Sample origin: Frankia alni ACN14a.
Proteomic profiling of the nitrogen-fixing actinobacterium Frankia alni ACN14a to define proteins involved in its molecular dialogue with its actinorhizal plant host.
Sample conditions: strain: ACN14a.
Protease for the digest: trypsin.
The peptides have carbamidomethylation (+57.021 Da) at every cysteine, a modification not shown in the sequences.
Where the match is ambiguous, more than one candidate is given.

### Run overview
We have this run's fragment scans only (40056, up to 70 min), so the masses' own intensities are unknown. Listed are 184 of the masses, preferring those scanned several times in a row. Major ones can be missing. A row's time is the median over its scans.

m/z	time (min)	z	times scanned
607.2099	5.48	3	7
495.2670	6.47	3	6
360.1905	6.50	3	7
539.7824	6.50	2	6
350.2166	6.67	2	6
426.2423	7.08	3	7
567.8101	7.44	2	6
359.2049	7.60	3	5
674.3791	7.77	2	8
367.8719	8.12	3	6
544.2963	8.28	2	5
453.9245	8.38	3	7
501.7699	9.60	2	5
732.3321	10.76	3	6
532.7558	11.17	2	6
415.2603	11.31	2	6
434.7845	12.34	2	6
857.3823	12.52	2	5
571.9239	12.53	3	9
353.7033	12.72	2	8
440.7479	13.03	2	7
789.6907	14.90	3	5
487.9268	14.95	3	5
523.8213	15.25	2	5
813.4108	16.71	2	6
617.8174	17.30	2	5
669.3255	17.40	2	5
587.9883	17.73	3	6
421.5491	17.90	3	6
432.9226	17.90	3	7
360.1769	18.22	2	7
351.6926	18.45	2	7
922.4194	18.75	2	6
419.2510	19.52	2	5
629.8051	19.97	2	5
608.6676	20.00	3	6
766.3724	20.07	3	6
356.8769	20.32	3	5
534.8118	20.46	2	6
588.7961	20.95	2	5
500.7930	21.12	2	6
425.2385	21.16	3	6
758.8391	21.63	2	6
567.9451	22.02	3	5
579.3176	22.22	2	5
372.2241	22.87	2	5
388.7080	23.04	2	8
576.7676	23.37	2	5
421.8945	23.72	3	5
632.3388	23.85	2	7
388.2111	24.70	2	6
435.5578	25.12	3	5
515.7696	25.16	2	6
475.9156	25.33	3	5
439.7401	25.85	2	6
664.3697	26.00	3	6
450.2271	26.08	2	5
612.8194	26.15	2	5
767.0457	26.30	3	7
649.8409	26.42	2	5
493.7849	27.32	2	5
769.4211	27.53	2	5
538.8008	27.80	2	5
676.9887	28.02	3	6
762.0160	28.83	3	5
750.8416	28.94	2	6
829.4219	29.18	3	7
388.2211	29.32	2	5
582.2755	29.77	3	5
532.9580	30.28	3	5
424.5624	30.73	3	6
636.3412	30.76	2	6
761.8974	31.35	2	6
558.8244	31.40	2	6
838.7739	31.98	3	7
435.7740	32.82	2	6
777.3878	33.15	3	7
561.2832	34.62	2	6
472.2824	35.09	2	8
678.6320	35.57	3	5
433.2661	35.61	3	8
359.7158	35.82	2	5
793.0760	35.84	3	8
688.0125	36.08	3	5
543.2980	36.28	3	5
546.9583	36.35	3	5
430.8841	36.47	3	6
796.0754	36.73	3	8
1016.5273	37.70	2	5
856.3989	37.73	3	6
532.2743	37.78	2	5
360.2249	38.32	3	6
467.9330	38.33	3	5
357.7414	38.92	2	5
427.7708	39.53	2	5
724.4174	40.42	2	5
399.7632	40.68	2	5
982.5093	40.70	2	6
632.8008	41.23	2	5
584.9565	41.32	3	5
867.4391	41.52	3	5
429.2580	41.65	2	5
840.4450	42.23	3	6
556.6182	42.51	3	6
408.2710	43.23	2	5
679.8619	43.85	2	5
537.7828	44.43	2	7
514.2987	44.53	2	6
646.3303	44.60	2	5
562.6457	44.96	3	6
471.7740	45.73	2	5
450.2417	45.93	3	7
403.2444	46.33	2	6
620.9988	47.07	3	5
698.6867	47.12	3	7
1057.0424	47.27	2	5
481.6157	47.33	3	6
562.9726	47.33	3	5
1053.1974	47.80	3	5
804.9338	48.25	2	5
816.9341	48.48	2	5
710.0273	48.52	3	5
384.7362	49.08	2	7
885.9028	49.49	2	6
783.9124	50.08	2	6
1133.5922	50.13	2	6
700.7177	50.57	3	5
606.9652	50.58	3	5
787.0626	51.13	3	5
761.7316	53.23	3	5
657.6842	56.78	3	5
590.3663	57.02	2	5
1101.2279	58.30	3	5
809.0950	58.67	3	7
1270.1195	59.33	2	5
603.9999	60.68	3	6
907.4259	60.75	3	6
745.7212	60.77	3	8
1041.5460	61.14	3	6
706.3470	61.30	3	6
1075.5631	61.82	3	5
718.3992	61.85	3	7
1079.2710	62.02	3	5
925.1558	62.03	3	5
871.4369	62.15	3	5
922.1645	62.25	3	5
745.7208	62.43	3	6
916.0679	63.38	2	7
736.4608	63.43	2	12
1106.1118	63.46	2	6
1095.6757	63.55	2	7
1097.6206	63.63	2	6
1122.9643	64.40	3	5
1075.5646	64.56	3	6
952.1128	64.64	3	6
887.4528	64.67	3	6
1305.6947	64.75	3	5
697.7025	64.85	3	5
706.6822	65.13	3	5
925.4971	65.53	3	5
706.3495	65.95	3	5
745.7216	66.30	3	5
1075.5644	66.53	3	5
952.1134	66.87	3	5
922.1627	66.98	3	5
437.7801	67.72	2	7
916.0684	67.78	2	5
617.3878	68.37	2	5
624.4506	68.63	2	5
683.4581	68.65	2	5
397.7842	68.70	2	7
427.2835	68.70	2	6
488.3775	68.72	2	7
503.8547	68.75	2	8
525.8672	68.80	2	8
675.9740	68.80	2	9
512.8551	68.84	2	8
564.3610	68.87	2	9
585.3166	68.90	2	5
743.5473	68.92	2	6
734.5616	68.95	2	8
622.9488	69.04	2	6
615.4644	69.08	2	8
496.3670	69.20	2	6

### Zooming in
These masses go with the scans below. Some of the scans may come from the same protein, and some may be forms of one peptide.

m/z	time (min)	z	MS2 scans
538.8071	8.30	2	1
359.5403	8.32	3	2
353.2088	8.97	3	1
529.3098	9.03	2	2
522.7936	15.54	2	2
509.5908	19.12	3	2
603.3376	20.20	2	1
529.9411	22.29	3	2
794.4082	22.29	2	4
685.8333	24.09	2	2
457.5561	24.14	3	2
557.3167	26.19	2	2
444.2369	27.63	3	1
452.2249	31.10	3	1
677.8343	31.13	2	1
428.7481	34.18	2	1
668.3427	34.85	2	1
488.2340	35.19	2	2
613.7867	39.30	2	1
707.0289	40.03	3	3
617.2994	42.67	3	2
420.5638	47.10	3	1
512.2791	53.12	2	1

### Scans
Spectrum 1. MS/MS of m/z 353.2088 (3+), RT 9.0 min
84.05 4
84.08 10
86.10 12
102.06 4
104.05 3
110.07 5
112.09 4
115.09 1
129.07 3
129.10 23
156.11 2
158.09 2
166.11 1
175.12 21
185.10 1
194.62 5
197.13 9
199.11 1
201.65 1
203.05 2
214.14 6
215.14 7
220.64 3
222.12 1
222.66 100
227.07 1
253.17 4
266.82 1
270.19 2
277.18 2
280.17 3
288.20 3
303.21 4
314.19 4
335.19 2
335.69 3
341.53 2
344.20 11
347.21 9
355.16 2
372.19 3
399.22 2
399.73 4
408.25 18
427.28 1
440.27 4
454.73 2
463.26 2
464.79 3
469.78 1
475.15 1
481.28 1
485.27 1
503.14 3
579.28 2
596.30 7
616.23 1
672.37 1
Fragment matches: 175.12 y1; 166.11 y2^2+; 222.66 y3^2+; 280.17 y4^2+; 344.20 y5^2+; 408.25 y6^2+; 464.79 y7^2+; 158.09 y1-NH3; 314.19 y2-NH3; 427.28 y3-NH3; 214.14 y3-NH3^2+; 335.19 y5-H2O^2+; 335.69 y5-NH3^2+; 399.73 y6-NH3^2+; 481.28 b4-H2O; 596.30 b5-H2O; 102.06 a1; 215.14 a2; 347.21 prec-H2O^3+; 270.19 IR internal; 372.19 KQD internal; 485.27 IKQD internal; 84.05 immonium E-H2O; 84.08 immonium K-NH3; 86.10 immonium L/I; 112.09 immonium R-NH3
Candidate: EIKQDIRR
ID confidence: 99%
Source protein: Small ribosomal subunit protein uS13 (rpsM, Q0RRP6)

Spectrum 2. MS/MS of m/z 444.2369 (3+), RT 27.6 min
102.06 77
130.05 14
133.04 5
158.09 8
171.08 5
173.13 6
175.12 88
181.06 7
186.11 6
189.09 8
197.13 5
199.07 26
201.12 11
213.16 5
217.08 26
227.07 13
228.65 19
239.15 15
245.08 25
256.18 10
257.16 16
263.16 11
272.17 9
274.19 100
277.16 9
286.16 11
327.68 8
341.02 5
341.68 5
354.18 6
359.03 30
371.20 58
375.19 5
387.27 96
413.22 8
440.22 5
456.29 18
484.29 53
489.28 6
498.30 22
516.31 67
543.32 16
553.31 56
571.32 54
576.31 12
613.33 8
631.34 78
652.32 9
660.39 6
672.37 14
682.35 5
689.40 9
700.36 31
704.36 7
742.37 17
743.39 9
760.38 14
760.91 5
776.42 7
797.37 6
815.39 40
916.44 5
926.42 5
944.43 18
Fragment matches: 175.12 y1; 274.19 y2; 387.27 y3; 516.31 y4; 631.34 y5; 760.38 y6; 256.18 b2; 371.20 b3; 186.11 b3^2+; 484.29 b4; 571.32 b5; 286.16 b5^2+; 700.36 b6; 815.39 b7; 944.43 b8; 158.09 y1-NH3; 257.16 y2-NH3; 498.30 y4-H2O; 613.33 y5-H2O; 742.37 y6-H2O; 239.15 b2-NH3; 354.18 b3-NH3; 553.31 b5-H2O; 277.16 b5-H2O^2+; 682.35 b6-H2O; 341.68 b6-H2O^2+; 797.37 b7-H2O; 926.42 b8-H2O; 456.29 a4; 543.32 a5; 672.37 a6; 916.44 a8; 173.13 LS-CO internal; 189.09 SE-CO internal; 199.07 SE-H2O internal; 201.12 LS internal; 213.16 IV internal; 217.08 SE internal; 227.07 ED-H2O internal; 245.08 ED internal; 102.06 immonium E
Candidate: VRDLSEDEIVR
ID confidence: 99%
Source protein: Small ribosomal subunit protein uS13 (rpsM, Q0RRP6)

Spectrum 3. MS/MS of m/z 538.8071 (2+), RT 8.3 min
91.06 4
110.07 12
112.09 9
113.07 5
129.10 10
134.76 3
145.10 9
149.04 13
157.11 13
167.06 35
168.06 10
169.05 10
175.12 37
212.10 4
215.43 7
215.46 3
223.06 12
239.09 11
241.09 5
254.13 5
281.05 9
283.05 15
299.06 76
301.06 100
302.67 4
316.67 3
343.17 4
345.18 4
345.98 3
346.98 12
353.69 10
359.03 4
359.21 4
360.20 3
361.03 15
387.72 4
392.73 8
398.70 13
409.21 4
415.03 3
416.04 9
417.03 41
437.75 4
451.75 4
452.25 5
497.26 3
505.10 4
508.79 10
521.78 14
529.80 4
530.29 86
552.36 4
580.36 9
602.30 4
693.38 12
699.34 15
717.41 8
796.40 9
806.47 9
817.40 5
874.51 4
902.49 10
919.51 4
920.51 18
Fragment matches: 175.12 y1; 360.20 y3; 497.26 y4; 693.38 y6; 806.47 y7; 920.51 y8; 580.36 b5; 717.41 b6; 359.21 b6^2+; 387.72 b7^2+; 902.49 b8; 451.75 b8^2+; 157.11 y1-H2O; 343.17 y3-NH3; 452.25 y8-NH3^2+; 254.13 b2-NH3; 552.36 a5; 874.51 a8; 529.80 prec-H2O^2+; 530.29 prec-NH3^2+; 110.07 immonium H; 112.09 immonium R-NH3
Candidate: RNLPVHGQR
ID confidence: 99%
Source protein: Small ribosomal subunit protein uS13 (rpsM, Q0RRP6)

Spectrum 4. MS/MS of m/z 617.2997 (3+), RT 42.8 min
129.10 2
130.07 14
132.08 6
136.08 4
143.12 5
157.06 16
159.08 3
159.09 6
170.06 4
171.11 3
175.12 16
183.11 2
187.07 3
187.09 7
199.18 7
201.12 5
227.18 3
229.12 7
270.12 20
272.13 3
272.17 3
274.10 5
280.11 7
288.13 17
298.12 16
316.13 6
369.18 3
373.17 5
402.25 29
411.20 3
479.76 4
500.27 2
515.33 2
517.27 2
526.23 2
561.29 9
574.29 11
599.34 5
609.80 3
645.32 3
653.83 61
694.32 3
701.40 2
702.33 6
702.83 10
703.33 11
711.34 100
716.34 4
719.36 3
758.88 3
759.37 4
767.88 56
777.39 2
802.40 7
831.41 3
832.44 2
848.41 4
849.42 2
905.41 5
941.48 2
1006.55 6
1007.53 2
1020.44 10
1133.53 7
Fragment matches: 175.12 y1; 402.25 y3; 517.27 y4; 574.29 y5; 703.33 y6; 802.40 y7; 479.76 y8^2+; 561.29 y9^2+; 653.83 y11^2+; 711.34 y12^2+; 767.88 y13^2+; 316.13 b2; 272.13 y2-NH3; 941.48 y8-NH3; 609.80 y10-NH3^2+; 645.32 y11-NH3^2+; 702.33 y12-H2O^2+; 702.83 y12-NH3^2+; 758.88 y13-H2O^2+; 759.37 y13-NH3^2+; 298.12 b2-H2O; 411.20 b3-H2O; 526.23 b4-H2O; 288.13 a2; 159.08 DA-CO internal; 187.07 DA internal; 201.12 ID-CO internal; 229.12 ID internal; 136.08 immonium Y; 159.09 immonium W
Candidate: EWIDANYRVEGDLNR
ID confidence: 99%
Source protein: Small ribosomal subunit protein uS13 (rpsM, Q0RRP6)

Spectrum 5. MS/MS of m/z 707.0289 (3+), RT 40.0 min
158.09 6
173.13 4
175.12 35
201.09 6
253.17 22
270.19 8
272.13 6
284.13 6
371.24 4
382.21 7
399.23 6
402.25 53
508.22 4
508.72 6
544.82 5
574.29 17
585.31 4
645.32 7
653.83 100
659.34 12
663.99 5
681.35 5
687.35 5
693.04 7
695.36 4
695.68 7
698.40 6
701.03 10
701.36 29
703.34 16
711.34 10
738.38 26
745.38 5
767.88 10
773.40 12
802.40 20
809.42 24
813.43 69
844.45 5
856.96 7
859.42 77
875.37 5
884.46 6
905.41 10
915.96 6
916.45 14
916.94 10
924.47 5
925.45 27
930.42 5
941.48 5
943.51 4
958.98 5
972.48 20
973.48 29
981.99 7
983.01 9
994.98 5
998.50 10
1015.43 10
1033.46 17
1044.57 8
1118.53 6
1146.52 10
Against scan 4, this peptide measures about 269.19 Da heavier. Recurring here: scan 4's y1, y3, y5, y6, y7, y11^2+, y12^2+ and y13^2+. Moved by the same mass: that scan's b2 to 585.31 (b4 here).
Fragment matches: 175.12 y1; 402.25 y3; 574.29 y5; 703.34 y6; 802.40 y7; 653.83 y11^2+; 711.34 y12^2+; 767.88 y13^2+; 925.45 y15^2+; 270.19 b2; 399.23 b3; 585.31 b4; 698.40 b5; 813.43 b6; 884.46 b7; 998.50 b8; 659.34 b10^2+; 773.40 b12^2+; 859.42 b14^2+; 915.96 b15^2+; 158.09 y1-NH3; 272.13 y2-NH3; 941.48 y8-NH3; 916.94 y15-NH3^2+; 994.98 y16-NH3^2+; 253.17 b2-NH3; 382.21 b3-NH3; 371.24 a3; 701.03 prec-H2O^3+; 701.36 prec-NH3^3+
Candidate: LREWIDANYRVEGDLNR
ID confidence: 99%
Source protein: Small ribosomal subunit protein uS13 (rpsM, Q0RRP6)

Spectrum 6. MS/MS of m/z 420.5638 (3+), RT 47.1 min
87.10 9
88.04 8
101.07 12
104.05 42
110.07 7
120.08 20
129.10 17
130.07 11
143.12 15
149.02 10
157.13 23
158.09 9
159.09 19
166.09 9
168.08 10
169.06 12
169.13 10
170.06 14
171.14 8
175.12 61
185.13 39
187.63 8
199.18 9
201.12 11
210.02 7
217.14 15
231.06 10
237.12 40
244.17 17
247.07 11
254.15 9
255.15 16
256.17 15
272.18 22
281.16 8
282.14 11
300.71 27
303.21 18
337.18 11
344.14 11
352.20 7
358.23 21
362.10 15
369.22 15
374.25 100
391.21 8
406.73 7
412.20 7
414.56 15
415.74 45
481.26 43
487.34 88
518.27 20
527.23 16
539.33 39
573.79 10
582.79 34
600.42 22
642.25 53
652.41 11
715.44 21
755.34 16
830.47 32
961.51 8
Fragment matches: 175.12 y1; 303.21 y2; 374.25 y3; 187.63 y3^2+; 487.34 y4; 244.17 y4^2+; 600.42 y5; 300.71 y5^2+; 715.44 y6; 358.23 y6^2+; 830.47 y7; 415.74 y7^2+; 961.51 y8; 481.26 y8^2+; 406.73 y7-H2O^2+; 168.08 b2-H2O; 169.06 b2-NH3; 281.16 b3-H2O; 282.14 b3-NH3; 412.20 b4-H2O; 527.23 b5-H2O; 642.25 b6-H2O; 755.34 b7-H2O; 101.07 a1; 158.09 a2; 414.56 prec-H2O^3+; 157.13 LA-CO internal; 185.13 LA internal; 231.06 DD internal; 247.07 MD internal; 344.14 DDL internal; 362.10 MDD internal; 88.04 immonium D; 104.05 immonium M
Candidate: QGLMDDLLAKR
ID confidence: 99%
Source protein: Type I restriction-modification system, S subunit (FRAAL4993, Q0RFV6)

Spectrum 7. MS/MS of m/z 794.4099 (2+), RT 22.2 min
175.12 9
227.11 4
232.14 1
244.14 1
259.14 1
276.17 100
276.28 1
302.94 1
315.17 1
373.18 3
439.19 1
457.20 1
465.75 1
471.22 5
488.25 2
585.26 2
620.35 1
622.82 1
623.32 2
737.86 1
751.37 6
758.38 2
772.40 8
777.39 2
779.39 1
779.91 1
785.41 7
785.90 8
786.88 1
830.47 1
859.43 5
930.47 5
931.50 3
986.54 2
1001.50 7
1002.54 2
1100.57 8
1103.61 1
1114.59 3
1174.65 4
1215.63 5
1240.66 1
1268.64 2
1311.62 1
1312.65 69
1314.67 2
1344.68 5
Fragment matches: 175.12 y1; 276.17 y2; 488.25 y4; 758.38 y7; 859.43 y8; 930.47 y9; 1001.50 y10; 1114.59 y11; 1215.63 y12; 1344.68 y13; 244.14 b2; 373.18 b3; 986.54 b10; 1100.57 b11; 1312.65 b13; 259.14 y2-NH3; 471.22 y4-NH3; 585.26 y5-NH3; 227.11 b2-NH3; 457.20 b4-NH3; 785.41 prec-H2O^2+; 785.90 prec-NH3^2+
Candidate: SRETLAATGVNPDTR
ID confidence: 99%
Source protein: Small ribosomal subunit protein uS13 (rpsM, Q0RRP6)

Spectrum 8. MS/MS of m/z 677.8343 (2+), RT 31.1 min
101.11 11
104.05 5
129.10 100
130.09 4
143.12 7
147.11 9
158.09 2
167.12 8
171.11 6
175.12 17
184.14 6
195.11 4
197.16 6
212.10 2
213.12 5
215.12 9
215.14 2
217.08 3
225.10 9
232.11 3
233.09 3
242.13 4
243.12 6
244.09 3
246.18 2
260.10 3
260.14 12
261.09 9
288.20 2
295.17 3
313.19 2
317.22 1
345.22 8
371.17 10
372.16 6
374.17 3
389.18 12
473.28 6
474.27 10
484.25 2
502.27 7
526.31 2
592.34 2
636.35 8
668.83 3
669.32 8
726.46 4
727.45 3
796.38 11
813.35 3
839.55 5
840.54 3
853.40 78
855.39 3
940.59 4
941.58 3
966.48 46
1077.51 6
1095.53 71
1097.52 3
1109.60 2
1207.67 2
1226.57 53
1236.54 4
Fragment matches: 175.12 y1; 288.20 y2; 345.22 y3; 473.28 y4; 636.35 y5; 796.38 y6; 853.40 y7; 966.48 y8; 1095.53 y9; 1226.57 y10; 260.14 b2; 389.18 b3; 502.27 b4; 158.09 y1-NH3; 1077.51 y9-H2O; 242.13 b2-H2O; 243.12 b2-NH3; 371.17 b3-H2O; 372.16 b3-NH3; 101.11 a1; 474.27 a4; 668.83 prec-H2O^2+; 669.32 prec-NH3^2+; 143.12 IG-CO internal; 171.11 IG internal; 261.09 ME internal; 374.17 MEI internal; 104.05 immonium M
Candidate: KMEIGCYQGLR
ID confidence: 99%
Source protein: Small ribosomal subunit protein uS13 (rpsM, Q0RRP6)

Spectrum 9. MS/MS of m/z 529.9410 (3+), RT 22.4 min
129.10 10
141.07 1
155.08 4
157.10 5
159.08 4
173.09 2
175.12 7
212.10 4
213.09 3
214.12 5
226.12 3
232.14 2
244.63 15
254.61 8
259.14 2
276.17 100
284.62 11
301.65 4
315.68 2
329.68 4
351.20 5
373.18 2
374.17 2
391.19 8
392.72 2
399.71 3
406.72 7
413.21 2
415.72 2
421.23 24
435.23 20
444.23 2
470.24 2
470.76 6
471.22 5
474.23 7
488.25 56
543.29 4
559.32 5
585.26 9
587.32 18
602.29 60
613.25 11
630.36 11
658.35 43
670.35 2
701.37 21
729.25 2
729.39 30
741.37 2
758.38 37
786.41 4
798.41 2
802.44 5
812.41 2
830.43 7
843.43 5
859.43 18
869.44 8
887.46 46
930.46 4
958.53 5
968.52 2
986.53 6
Same neutral mass as scan 7, at another charge and at about the same time. Recurring here: that scan's b3, b10, y1, y2, y4, y7, y8 and y9.
Fragment matches: 175.12 y1; 276.17 y2; 391.19 y3; 488.25 y4; 244.63 y4^2+; 602.29 y5; 301.65 y5^2+; 758.38 y7; 859.43 y8; 930.46 y9; 373.18 b3; 474.23 b4; 587.32 b5; 658.35 b6; 329.68 b6^2+; 729.39 b7; 830.43 b8; 415.72 b8^2+; 887.46 b9; 444.23 b9^2+; 986.53 b10; 259.14 y2-NH3; 374.17 y3-NH3; 470.24 y4-H2O; 471.22 y4-NH3; 585.26 y5-NH3; 406.72 b8-H2O^2+; 869.44 b9-H2O; 435.23 b9-H2O^2+; 968.52 b10-H2O; 559.32 a5; 630.36 a6; 802.44 a8; 958.53 a10; 129.10 GV-CO internal; 141.07 TG-H2O internal; 155.08 AT-H2O internal; 157.10 GV internal; 159.08 TG internal; 173.09 AT internal; 212.10 NP internal; 213.09 PD internal; 214.12 VN internal
Candidate: SRETLAATGVNPDTR
ID confidence: 99%
Source protein: Small ribosomal subunit protein uS13 (rpsM, Q0RRP6)

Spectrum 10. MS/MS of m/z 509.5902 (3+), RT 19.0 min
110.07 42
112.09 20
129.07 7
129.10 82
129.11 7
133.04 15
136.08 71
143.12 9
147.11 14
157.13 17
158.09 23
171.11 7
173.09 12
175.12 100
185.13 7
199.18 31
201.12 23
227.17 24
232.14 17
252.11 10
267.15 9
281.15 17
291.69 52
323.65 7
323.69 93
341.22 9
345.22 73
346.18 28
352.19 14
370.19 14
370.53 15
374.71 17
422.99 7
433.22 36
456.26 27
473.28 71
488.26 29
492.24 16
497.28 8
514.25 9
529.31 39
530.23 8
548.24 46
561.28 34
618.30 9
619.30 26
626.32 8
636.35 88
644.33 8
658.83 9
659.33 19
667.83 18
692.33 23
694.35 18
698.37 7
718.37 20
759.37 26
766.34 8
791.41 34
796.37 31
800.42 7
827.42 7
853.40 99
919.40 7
Relative to scan 8, the neutral mass is about 172.09 Da heavier. Recurring here: scan 8's y1, y3, y4, y5, y6 and y7. Moved by the same mass: scan 8's b3 to 561.28 (b4 here).
Fragment matches: 175.12 y1; 345.22 y3; 473.28 y4; 636.35 y5; 796.37 y6; 853.40 y7; 561.28 b4; 281.15 b4^2+; 158.09 y1-NH3; 456.26 y4-NH3; 827.42 b7-CH4SO; 129.11 a1; 488.26 prec-CH4SO^3+; 112.09 immonium R-NH3; 133.04 immonium C(cam); 136.08 immonium Y
Candidate: RKM[Oxidation]EIGCYQGLR
ID confidence: 99%
Source protein: Small ribosomal subunit protein uS13 (rpsM, Q0RRP6)

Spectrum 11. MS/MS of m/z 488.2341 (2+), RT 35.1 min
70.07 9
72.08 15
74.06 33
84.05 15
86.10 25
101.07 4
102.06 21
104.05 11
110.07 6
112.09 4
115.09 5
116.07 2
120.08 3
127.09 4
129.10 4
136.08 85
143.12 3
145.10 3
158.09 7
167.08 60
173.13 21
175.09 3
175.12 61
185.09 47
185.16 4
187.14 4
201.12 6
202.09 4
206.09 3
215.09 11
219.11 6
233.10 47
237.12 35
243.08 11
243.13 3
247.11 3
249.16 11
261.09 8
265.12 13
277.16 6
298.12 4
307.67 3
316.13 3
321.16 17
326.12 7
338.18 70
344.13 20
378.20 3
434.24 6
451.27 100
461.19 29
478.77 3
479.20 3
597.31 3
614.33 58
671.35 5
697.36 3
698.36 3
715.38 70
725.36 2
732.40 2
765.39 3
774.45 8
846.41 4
Fragment matches: 175.12 y1; 338.18 y2; 451.27 y3; 614.33 y4; 307.67 y4^2+; 715.38 y5; 846.41 y6; 261.09 b2; 158.09 y1-NH3; 321.16 y2-NH3; 434.24 y3-NH3; 597.31 y4-NH3; 697.36 y5-H2O; 243.08 b2-H2O; 344.13 b3-H2O; 102.06 a1; 233.10 a2; 237.12 TY-CO internal; 247.11 TY-H2O internal; 249.16 YL-CO internal; 265.12 TY internal; 277.16 YL internal; 378.20 TYL internal; 74.06 immonium T; 84.05 immonium E-H2O; 86.10 immonium L/I; 104.05 immonium M; 112.09 immonium R-NH3; 136.08 immonium Y
Candidate: EMTYLYR
ID confidence: 99%
Source protein: Elongation factor P (efp, Q0RF73)

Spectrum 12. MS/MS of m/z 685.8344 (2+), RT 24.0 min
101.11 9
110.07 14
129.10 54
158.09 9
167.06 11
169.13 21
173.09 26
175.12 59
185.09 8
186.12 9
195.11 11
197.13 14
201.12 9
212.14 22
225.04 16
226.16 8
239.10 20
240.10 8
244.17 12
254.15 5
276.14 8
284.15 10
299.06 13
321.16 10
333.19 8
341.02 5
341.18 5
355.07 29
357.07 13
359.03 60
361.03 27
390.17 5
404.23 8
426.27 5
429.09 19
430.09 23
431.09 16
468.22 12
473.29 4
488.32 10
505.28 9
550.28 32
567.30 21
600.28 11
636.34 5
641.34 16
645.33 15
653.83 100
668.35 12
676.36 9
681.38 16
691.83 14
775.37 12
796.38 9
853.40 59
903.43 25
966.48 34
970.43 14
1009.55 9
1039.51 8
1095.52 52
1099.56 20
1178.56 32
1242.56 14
Relative to scan 8, the neutral mass is about 16.00 Da heavier. Recurring here: that scan's y1, y4, y5, y6, y7, y8 and y9. Shifted by that mass: scan 8's b2 to 276.14, y10 to 1242.56.
Fragment matches: 175.12 y1; 473.29 y4; 636.34 y5; 796.38 y6; 853.40 y7; 966.48 y8; 1095.52 y9; 1242.56 y10; 276.14 b2; 158.09 y1-NH3; 1178.56 y10-CH4SO; 212.14 b2-CH4SO; 341.18 b3-CH4SO; 101.11 a1; 653.83 prec-CH4SO^2+; 390.17 M[Oxidation]EI internal
Candidate: KM[Oxidation]EIGCYQGLR
ID confidence: 99%
Source protein: Small ribosomal subunit protein uS13 (rpsM, Q0RRP6)

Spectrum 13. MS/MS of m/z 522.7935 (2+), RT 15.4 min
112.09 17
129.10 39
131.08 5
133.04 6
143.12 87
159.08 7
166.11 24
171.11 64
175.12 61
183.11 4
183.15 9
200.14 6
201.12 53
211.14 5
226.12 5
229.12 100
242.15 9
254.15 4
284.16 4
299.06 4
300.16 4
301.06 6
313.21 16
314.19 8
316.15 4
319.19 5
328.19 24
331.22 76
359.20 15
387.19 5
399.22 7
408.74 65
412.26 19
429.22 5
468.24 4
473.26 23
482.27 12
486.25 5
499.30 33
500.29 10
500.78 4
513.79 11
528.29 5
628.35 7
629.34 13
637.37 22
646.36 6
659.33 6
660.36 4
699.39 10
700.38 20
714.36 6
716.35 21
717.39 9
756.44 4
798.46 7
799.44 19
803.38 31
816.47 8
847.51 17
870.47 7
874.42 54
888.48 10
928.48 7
Fragment matches: 175.12 y1; 331.22 y2; 646.36 y5; 359.20 y6^2+; 816.47 y7; 408.74 y7^2+; 473.26 y8^2+; 229.12 b2; 328.19 b3; 399.22 b4; 714.36 b7; 870.47 b8; 313.21 y2-H2O; 314.19 y2-NH3; 429.22 y3-NH3; 528.29 y4-NH3; 628.35 y5-H2O; 629.34 y5-NH3; 699.39 y6-H2O; 700.38 y6-NH3; 798.46 y7-H2O; 799.44 y7-NH3; 928.48 y8-NH3; 201.12 a2; 513.79 prec-H2O^2+; 143.12 VA-CO internal; 171.11 VA internal; 300.16 EVA internal; 316.15 TVD internal; 387.19 ATVD internal; 112.09 immonium R-NH3
Candidate: VEVATVDRR
ID confidence: 99%
Source protein: Elongation factor P (efp, Q0RF73)

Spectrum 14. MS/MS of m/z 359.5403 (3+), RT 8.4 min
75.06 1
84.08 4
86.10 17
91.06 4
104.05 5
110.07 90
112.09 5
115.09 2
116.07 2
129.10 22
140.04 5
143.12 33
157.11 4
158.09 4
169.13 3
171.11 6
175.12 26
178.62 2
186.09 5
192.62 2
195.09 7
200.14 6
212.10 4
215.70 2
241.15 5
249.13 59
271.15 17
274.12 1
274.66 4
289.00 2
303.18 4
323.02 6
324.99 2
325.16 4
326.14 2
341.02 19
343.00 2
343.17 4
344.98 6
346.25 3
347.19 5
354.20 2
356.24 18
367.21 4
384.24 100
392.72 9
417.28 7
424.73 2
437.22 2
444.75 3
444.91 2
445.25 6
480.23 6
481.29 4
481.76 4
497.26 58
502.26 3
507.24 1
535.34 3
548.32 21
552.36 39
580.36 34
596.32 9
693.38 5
The same neutral mass as scan 3, at another charge and at about the same time. The peaks in common include scan 3's b5, y1, y4 and y6.
Fragment matches: 175.12 y1; 303.18 y2; 497.26 y4; 249.13 y4^2+; 596.32 y5; 693.38 y6; 347.19 y6^2+; 271.15 b2; 384.24 b3; 192.62 b3^2+; 481.29 b4; 241.15 b4^2+; 580.36 b5; 157.11 y1-H2O; 158.09 y1-NH3; 343.17 y3-NH3; 480.23 y4-NH3; 367.21 b3-NH3; 356.24 a3; 552.36 a5; 186.09 GQ internal; 195.09 HG internal; 86.10 immonium L/I; 110.07 immonium H; 112.09 immonium R-NH3
Candidate: RNLPVHGQR
ID confidence: 99%
Source protein: Small ribosomal subunit protein uS13 (rpsM, Q0RRP6)

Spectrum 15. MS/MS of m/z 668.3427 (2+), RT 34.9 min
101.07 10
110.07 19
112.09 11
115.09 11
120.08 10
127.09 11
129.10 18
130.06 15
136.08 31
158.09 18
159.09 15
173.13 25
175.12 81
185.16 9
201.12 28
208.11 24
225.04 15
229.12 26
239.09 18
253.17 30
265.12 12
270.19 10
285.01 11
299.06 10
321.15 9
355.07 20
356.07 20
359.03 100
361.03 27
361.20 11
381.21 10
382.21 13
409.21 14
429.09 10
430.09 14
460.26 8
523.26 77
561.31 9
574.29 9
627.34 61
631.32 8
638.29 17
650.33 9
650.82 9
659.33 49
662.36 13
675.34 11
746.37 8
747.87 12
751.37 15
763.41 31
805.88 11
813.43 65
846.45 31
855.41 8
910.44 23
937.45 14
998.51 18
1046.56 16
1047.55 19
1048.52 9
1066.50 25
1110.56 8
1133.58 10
Relative to scan 5, the neutral mass is about 783.39 Da lighter. Shared peaks include scan 5's b2, b6, b8 and y1.
Fragment matches: 175.12 y1; 523.26 y4; 638.29 y5; 751.37 y6; 937.45 y7; 1066.50 y8; 270.19 b2; 813.43 b6; 998.51 b8; 158.09 y1-NH3; 321.15 y2-NH3; 253.17 b2-NH3; 382.21 b3-NH3; 659.33 prec-H2O^2+; 112.09 immonium R-NH3; 136.08 immonium Y; 159.09 immonium W
Candidate: LREWIDANYR
ID confidence: 99%
Source protein: Small ribosomal subunit protein uS13 (rpsM, Q0RRP6)

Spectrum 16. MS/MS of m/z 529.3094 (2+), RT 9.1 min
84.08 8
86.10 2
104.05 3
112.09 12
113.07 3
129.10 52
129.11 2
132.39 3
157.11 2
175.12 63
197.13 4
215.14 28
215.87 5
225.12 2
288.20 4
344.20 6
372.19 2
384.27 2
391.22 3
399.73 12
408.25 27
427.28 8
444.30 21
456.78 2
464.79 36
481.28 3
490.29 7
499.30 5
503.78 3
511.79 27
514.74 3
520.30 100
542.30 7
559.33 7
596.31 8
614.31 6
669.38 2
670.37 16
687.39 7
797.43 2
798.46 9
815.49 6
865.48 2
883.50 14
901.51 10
The same neutral mass as scan 1, at another charge and at about the same time. Recurring here: scan 1's y1, y5^2+, y6^2+ and y7^2+.
Fragment matches: 175.12 y1; 444.30 y3; 559.33 y4; 687.39 y5; 344.20 y5^2+; 815.49 y6; 408.25 y6^2+; 464.79 y7^2+; 614.31 b5; 883.50 b7; 157.11 y1-H2O; 427.28 y3-NH3; 542.30 y4-NH3; 669.38 y5-H2O; 670.37 y5-NH3; 798.46 y6-NH3; 399.73 y6-NH3^2+; 225.12 b2-H2O; 481.28 b4-H2O; 596.31 b5-H2O; 865.48 b7-H2O; 215.14 a2; 520.30 prec-H2O^2+; 372.19 KQD internal; 84.08 immonium K-NH3; 86.10 immonium L/I; 112.09 immonium R-NH3; 129.11 immonium R
Candidate: EIKQDIRR
ID confidence: 99%
Source protein: Small ribosomal subunit protein uS13 (rpsM, Q0RRP6)

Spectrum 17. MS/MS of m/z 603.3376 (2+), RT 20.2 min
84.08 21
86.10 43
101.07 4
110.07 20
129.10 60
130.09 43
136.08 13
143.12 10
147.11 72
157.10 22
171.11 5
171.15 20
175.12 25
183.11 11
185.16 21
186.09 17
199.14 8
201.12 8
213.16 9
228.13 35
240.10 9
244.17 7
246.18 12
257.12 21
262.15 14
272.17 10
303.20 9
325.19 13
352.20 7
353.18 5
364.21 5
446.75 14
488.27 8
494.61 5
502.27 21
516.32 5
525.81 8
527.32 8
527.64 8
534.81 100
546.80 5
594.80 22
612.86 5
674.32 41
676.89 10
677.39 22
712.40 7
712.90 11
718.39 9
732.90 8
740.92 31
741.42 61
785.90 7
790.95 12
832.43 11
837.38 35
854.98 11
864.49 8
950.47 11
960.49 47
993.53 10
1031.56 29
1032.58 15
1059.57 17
Fragment matches: 147.11 y1; 246.18 y2; 303.20 y3; 446.75 y8^2+; 199.14 b2; 718.39 b6; 832.43 b7; 960.49 b9; 1059.57 b10; 129.10 y1-H2O; 130.09 y1-NH3; 171.15 a2; 1031.56 a10; 228.13 AGV internal; 84.08 immonium K-NH3
Candidate: VVDRTFNAGVK
ID confidence: 99%
Source protein: Elongation factor P (efp, Q0RF73)

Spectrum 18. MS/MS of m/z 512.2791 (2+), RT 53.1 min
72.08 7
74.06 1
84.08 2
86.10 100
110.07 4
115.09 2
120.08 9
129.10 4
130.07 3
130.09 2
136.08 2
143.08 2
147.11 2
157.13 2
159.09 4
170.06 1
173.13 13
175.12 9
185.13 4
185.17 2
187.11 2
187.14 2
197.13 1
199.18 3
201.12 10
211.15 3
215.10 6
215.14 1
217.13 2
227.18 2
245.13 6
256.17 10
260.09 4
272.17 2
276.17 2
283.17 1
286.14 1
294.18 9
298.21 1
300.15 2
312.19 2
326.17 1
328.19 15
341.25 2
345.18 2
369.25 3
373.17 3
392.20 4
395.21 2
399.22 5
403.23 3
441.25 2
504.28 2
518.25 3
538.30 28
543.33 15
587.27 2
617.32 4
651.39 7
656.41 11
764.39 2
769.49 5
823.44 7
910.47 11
Fragment matches: 147.11 y1; 294.18 y2; 441.25 y3; 538.30 y4; 651.39 y5; 823.44 y7; 910.47 y8; 201.12 b2; 373.17 b4; 129.10 y1-H2O; 130.09 y1-NH3; 276.17 y2-H2O; 173.13 a2; 345.18 a4; 211.15 IP internal; 217.13 PF-CO internal; 245.13 PF internal; 260.09 SGD internal; 286.14 GDI internal; 392.20 PFF internal; 84.08 immonium K-NH3; 86.10 immonium L/I; 120.08 immonium F
Candidate: ISGDIPFFK
ID confidence: 99%
Source protein: Type I restriction-modification system, S subunit (FRAAL4993, Q0RFV6)
Probably mixed in: AALILPTLGR, charge 2, m/z 512.83; its peaks: 143.08 b2; 175.12 y1; 256.17 b3; 543.33 y5; 656.41 y6; 769.49 y7

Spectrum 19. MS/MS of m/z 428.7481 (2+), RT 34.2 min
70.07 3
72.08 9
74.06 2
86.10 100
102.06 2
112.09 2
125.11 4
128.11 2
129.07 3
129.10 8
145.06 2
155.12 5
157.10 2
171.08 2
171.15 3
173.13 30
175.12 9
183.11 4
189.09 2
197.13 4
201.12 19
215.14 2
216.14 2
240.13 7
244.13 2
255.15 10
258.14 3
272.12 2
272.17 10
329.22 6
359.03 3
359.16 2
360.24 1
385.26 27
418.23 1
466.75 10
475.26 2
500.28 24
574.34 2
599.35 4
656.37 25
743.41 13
Fragment matches: 175.12 y1; 272.17 y2; 385.26 y3; 500.28 y4; 599.35 y5; 656.37 y6; 743.41 y7; 201.12 b2; 258.14 b3; 255.15 y2-NH3; 183.11 b2-H2O; 240.13 b3-H2O; 173.13 a2; 129.10 GV-CO internal; 145.06 SG internal; 157.10 GV internal; 244.13 SGV internal; 272.12 GVD internal; 359.16 SGVD internal; 70.07 immonium P; 72.08 immonium V; 86.10 immonium L/I; 112.09 immonium R-NH3
Candidate: LSGVDLPR
ID confidence: 99%
Source protein: Small ribosomal subunit protein uS13 (rpsM, Q0RRP6)

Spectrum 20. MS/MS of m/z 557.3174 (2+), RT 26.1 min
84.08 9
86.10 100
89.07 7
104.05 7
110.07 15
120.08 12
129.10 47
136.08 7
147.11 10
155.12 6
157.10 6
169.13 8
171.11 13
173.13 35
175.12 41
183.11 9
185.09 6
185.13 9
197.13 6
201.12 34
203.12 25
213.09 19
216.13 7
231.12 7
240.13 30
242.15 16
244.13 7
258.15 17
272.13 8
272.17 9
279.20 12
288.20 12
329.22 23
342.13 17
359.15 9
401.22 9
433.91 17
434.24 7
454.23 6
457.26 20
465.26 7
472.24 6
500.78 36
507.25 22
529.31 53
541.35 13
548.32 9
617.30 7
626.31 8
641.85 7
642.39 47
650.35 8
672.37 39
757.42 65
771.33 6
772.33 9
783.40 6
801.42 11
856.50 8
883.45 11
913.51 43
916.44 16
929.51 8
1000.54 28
Compared with scan 19, the neutral mass is about 257.14 Da heavier. Shared peaks include scan 19's b2 and b3. Shifted by that mass: that scan's y2 to 529.31 (y4 here), y3 to 642.39 (y5 here), y4 to 757.42 (y6 here), y6 to 913.51 (y8 here), y7 to 1000.54 (y9 here).
Fragment matches: 147.11 y1; 529.31 y4; 642.39 y5; 757.42 y6; 913.51 y8; 457.26 y8^2+; 1000.54 y9; 500.78 y9^2+; 201.12 b2; 258.15 b3; 472.24 b5; 129.10 y1-H2O; 183.11 b2-H2O; 240.13 b3-H2O; 454.23 b5-H2O; 173.13 a2; 548.32 prec-H2O^2+; 157.10 GV internal; 244.13 SGV internal; 272.13 GVD internal; 359.15 SGVD internal; 84.08 immonium K-NH3; 86.10 immonium L/I
Candidate: LSGVDLPREK
ID confidence: 99%
Source protein: Small ribosomal subunit protein uS13 (rpsM, Q0RRP6)

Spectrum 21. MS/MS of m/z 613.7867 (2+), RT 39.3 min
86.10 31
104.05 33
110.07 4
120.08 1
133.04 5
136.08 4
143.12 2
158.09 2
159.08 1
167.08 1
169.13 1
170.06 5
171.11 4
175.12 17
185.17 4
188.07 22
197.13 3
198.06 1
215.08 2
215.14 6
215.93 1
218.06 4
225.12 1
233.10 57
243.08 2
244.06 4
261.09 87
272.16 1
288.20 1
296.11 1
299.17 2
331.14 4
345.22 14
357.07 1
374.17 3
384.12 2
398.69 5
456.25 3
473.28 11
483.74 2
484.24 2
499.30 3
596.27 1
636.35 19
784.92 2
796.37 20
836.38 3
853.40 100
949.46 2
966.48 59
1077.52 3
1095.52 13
Compared with scan 8, this peptide measures about 128.10 Da lighter. Recurring here: scan 8's y2, y3, y4, y5, y6, y7, y8 and y9. Shifted by that mass: that scan's b3 to 261.09 (b2 here), b4 to 374.17 (b3 here).
Fragment matches: 175.12 y1; 288.20 y2; 345.22 y3; 473.28 y4; 636.35 y5; 796.37 y6; 398.69 y6^2+; 853.40 y7; 966.48 y8; 483.74 y8^2+; 1095.52 y9; 261.09 b2; 374.17 b3; 158.09 y1-NH3; 456.25 y4-NH3; 949.46 y8-NH3; 1077.52 y9-H2O; 243.08 b2-H2O; 233.10 a2; 143.12 IG-CO internal; 171.11 IG internal; 218.06 GC internal; 331.14 IGC internal; 86.10 immonium L/I; 104.05 immonium M; 133.04 immonium C(cam); 136.08 immonium Y; 484.24 y8^2+ 13C
Candidate: MEIGCYQGLR
ID confidence: 99%
Source protein: Small ribosomal subunit protein uS13 (rpsM, Q0RRP6)

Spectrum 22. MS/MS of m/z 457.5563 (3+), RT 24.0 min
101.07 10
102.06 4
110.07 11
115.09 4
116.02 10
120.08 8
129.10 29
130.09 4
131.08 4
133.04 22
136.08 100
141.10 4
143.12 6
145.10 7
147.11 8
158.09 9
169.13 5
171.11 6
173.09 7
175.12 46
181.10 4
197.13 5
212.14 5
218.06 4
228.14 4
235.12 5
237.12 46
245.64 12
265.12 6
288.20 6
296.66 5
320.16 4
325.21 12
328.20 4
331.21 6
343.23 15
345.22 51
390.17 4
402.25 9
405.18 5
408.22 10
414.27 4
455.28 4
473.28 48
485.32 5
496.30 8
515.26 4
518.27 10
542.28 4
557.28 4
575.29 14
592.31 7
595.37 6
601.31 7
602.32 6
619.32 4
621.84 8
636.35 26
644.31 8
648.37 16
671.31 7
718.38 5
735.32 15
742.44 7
The same neutral mass as scan 12, in a different charge state and at about the same time. Recurring here: that scan's y1, y4 and y5.
Fragment matches: 175.12 y1; 288.20 y2; 345.22 y3; 473.28 y4; 636.35 y5; 405.18 b3; 518.27 b4; 575.29 b5; 735.32 b6; 158.09 y1-NH3; 328.20 y3-NH3; 455.28 y4-H2O; 619.32 y5-NH3; 212.14 b2-CH4SO; 557.28 b5-H2O; 671.31 b6-CH4SO; 143.12 IG-CO internal; 171.11 IG internal; 218.06 GC internal; 390.17 M[Oxidation]EI internal; 101.07 immonium Q; 102.06 immonium E; 133.04 immonium C(cam); 136.08 immonium Y
Candidate: KM[Oxidation]EIGCYQGLR
ID confidence: 99%
Source protein: Small ribosomal subunit protein uS13 (rpsM, Q0RRP6)

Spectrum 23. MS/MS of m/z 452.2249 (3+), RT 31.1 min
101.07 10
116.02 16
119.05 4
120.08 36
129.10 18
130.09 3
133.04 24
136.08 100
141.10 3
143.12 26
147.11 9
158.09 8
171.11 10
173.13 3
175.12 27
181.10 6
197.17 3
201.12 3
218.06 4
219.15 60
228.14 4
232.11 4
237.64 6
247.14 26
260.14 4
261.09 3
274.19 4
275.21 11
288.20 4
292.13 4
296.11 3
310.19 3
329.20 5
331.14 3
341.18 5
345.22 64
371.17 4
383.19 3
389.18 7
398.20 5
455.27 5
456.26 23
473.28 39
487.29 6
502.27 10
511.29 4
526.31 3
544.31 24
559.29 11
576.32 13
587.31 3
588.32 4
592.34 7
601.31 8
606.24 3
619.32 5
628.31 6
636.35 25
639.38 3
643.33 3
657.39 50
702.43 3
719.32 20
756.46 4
Same neutral mass as scan 8, in a different charge state and at about the same time. The peaks in common include that scan's b2, b3, b4, y1, y2, y3, y4 and y5.
Fragment matches: 175.12 y1; 288.20 y2; 345.22 y3; 473.28 y4; 636.35 y5; 260.14 b2; 389.18 b3; 502.27 b4; 559.29 b5; 719.32 b6; 158.09 y1-NH3; 455.27 y4-H2O; 456.26 y4-NH3; 619.32 y5-NH3; 371.17 b3-H2O; 143.12 IG-CO internal; 171.11 IG internal; 218.06 GC internal; 261.09 ME internal; 292.13 YQ internal; 331.14 IGC internal; 101.07 immonium Q; 133.04 immonium C(cam); 136.08 immonium Y
Candidate: KMEIGCYQGLR
ID confidence: 99%
Source protein: Small ribosomal subunit protein uS13 (rpsM, Q0RRP6)

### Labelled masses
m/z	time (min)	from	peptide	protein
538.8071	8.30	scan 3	RNLPVHGQR	rpsM
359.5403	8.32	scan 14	RNLPVHGQR	rpsM
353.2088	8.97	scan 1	EIKQDIRR	rpsM
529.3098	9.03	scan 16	EIKQDIRR	rpsM
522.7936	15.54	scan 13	VEVATVDRR	efp
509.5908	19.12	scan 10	RKM[Oxidation]EIGCYQGLR	rpsM
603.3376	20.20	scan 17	VVDRTFNAGVK	efp
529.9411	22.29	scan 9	SRETLAATGVNPDTR	rpsM
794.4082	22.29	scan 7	SRETLAATGVNPDTR	rpsM
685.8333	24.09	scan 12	KM[Oxidation]EIGCYQGLR	rpsM
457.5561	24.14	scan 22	KM[Oxidation]EIGCYQGLR	rpsM
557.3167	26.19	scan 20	LSGVDLPREK	rpsM
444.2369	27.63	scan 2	VRDLSEDEIVR	rpsM
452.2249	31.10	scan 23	KMEIGCYQGLR	rpsM
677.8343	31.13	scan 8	KMEIGCYQGLR	rpsM
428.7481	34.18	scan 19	LSGVDLPR	rpsM
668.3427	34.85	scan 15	LREWIDANYR	rpsM
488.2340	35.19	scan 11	EMTYLYR	efp
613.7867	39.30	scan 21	MEIGCYQGLR	rpsM
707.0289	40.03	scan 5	LREWIDANYRVEGDLNR	rpsM
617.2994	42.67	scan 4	EWIDANYRVEGDLNR	rpsM
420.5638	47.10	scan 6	QGLMDDLLAKR	Type I restriction-modification system, S subunit (Q0RFV6)
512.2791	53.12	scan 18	ISGDIPFFK	Type I restriction-modification system, S subunit (Q0RFV6)

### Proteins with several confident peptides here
- Scans 1, 2, 3, 4, 5, 7, 8, 9, 10, 12, 14, 15, 16, 19, 20, 21, 22 and 23: 12 peptides of Small ribosomal subunit protein uS13 (rpsM, Q0RRP6). These scans cover residues 4-13, 30-91 and 94-102 of its 126 residues.
- Scans 6 and 18: 2 peptides of Type I restriction-modification system, S subunit (FRAAL4993, Q0RFV6). These scans cover residues 56-64 and 419-429 of its 443 residues.
- Scans 11, 13 and 17: 3 peptides of Elongation factor P (efp, Q0RF73). These scans cover residues 39-65 of its 177 residues.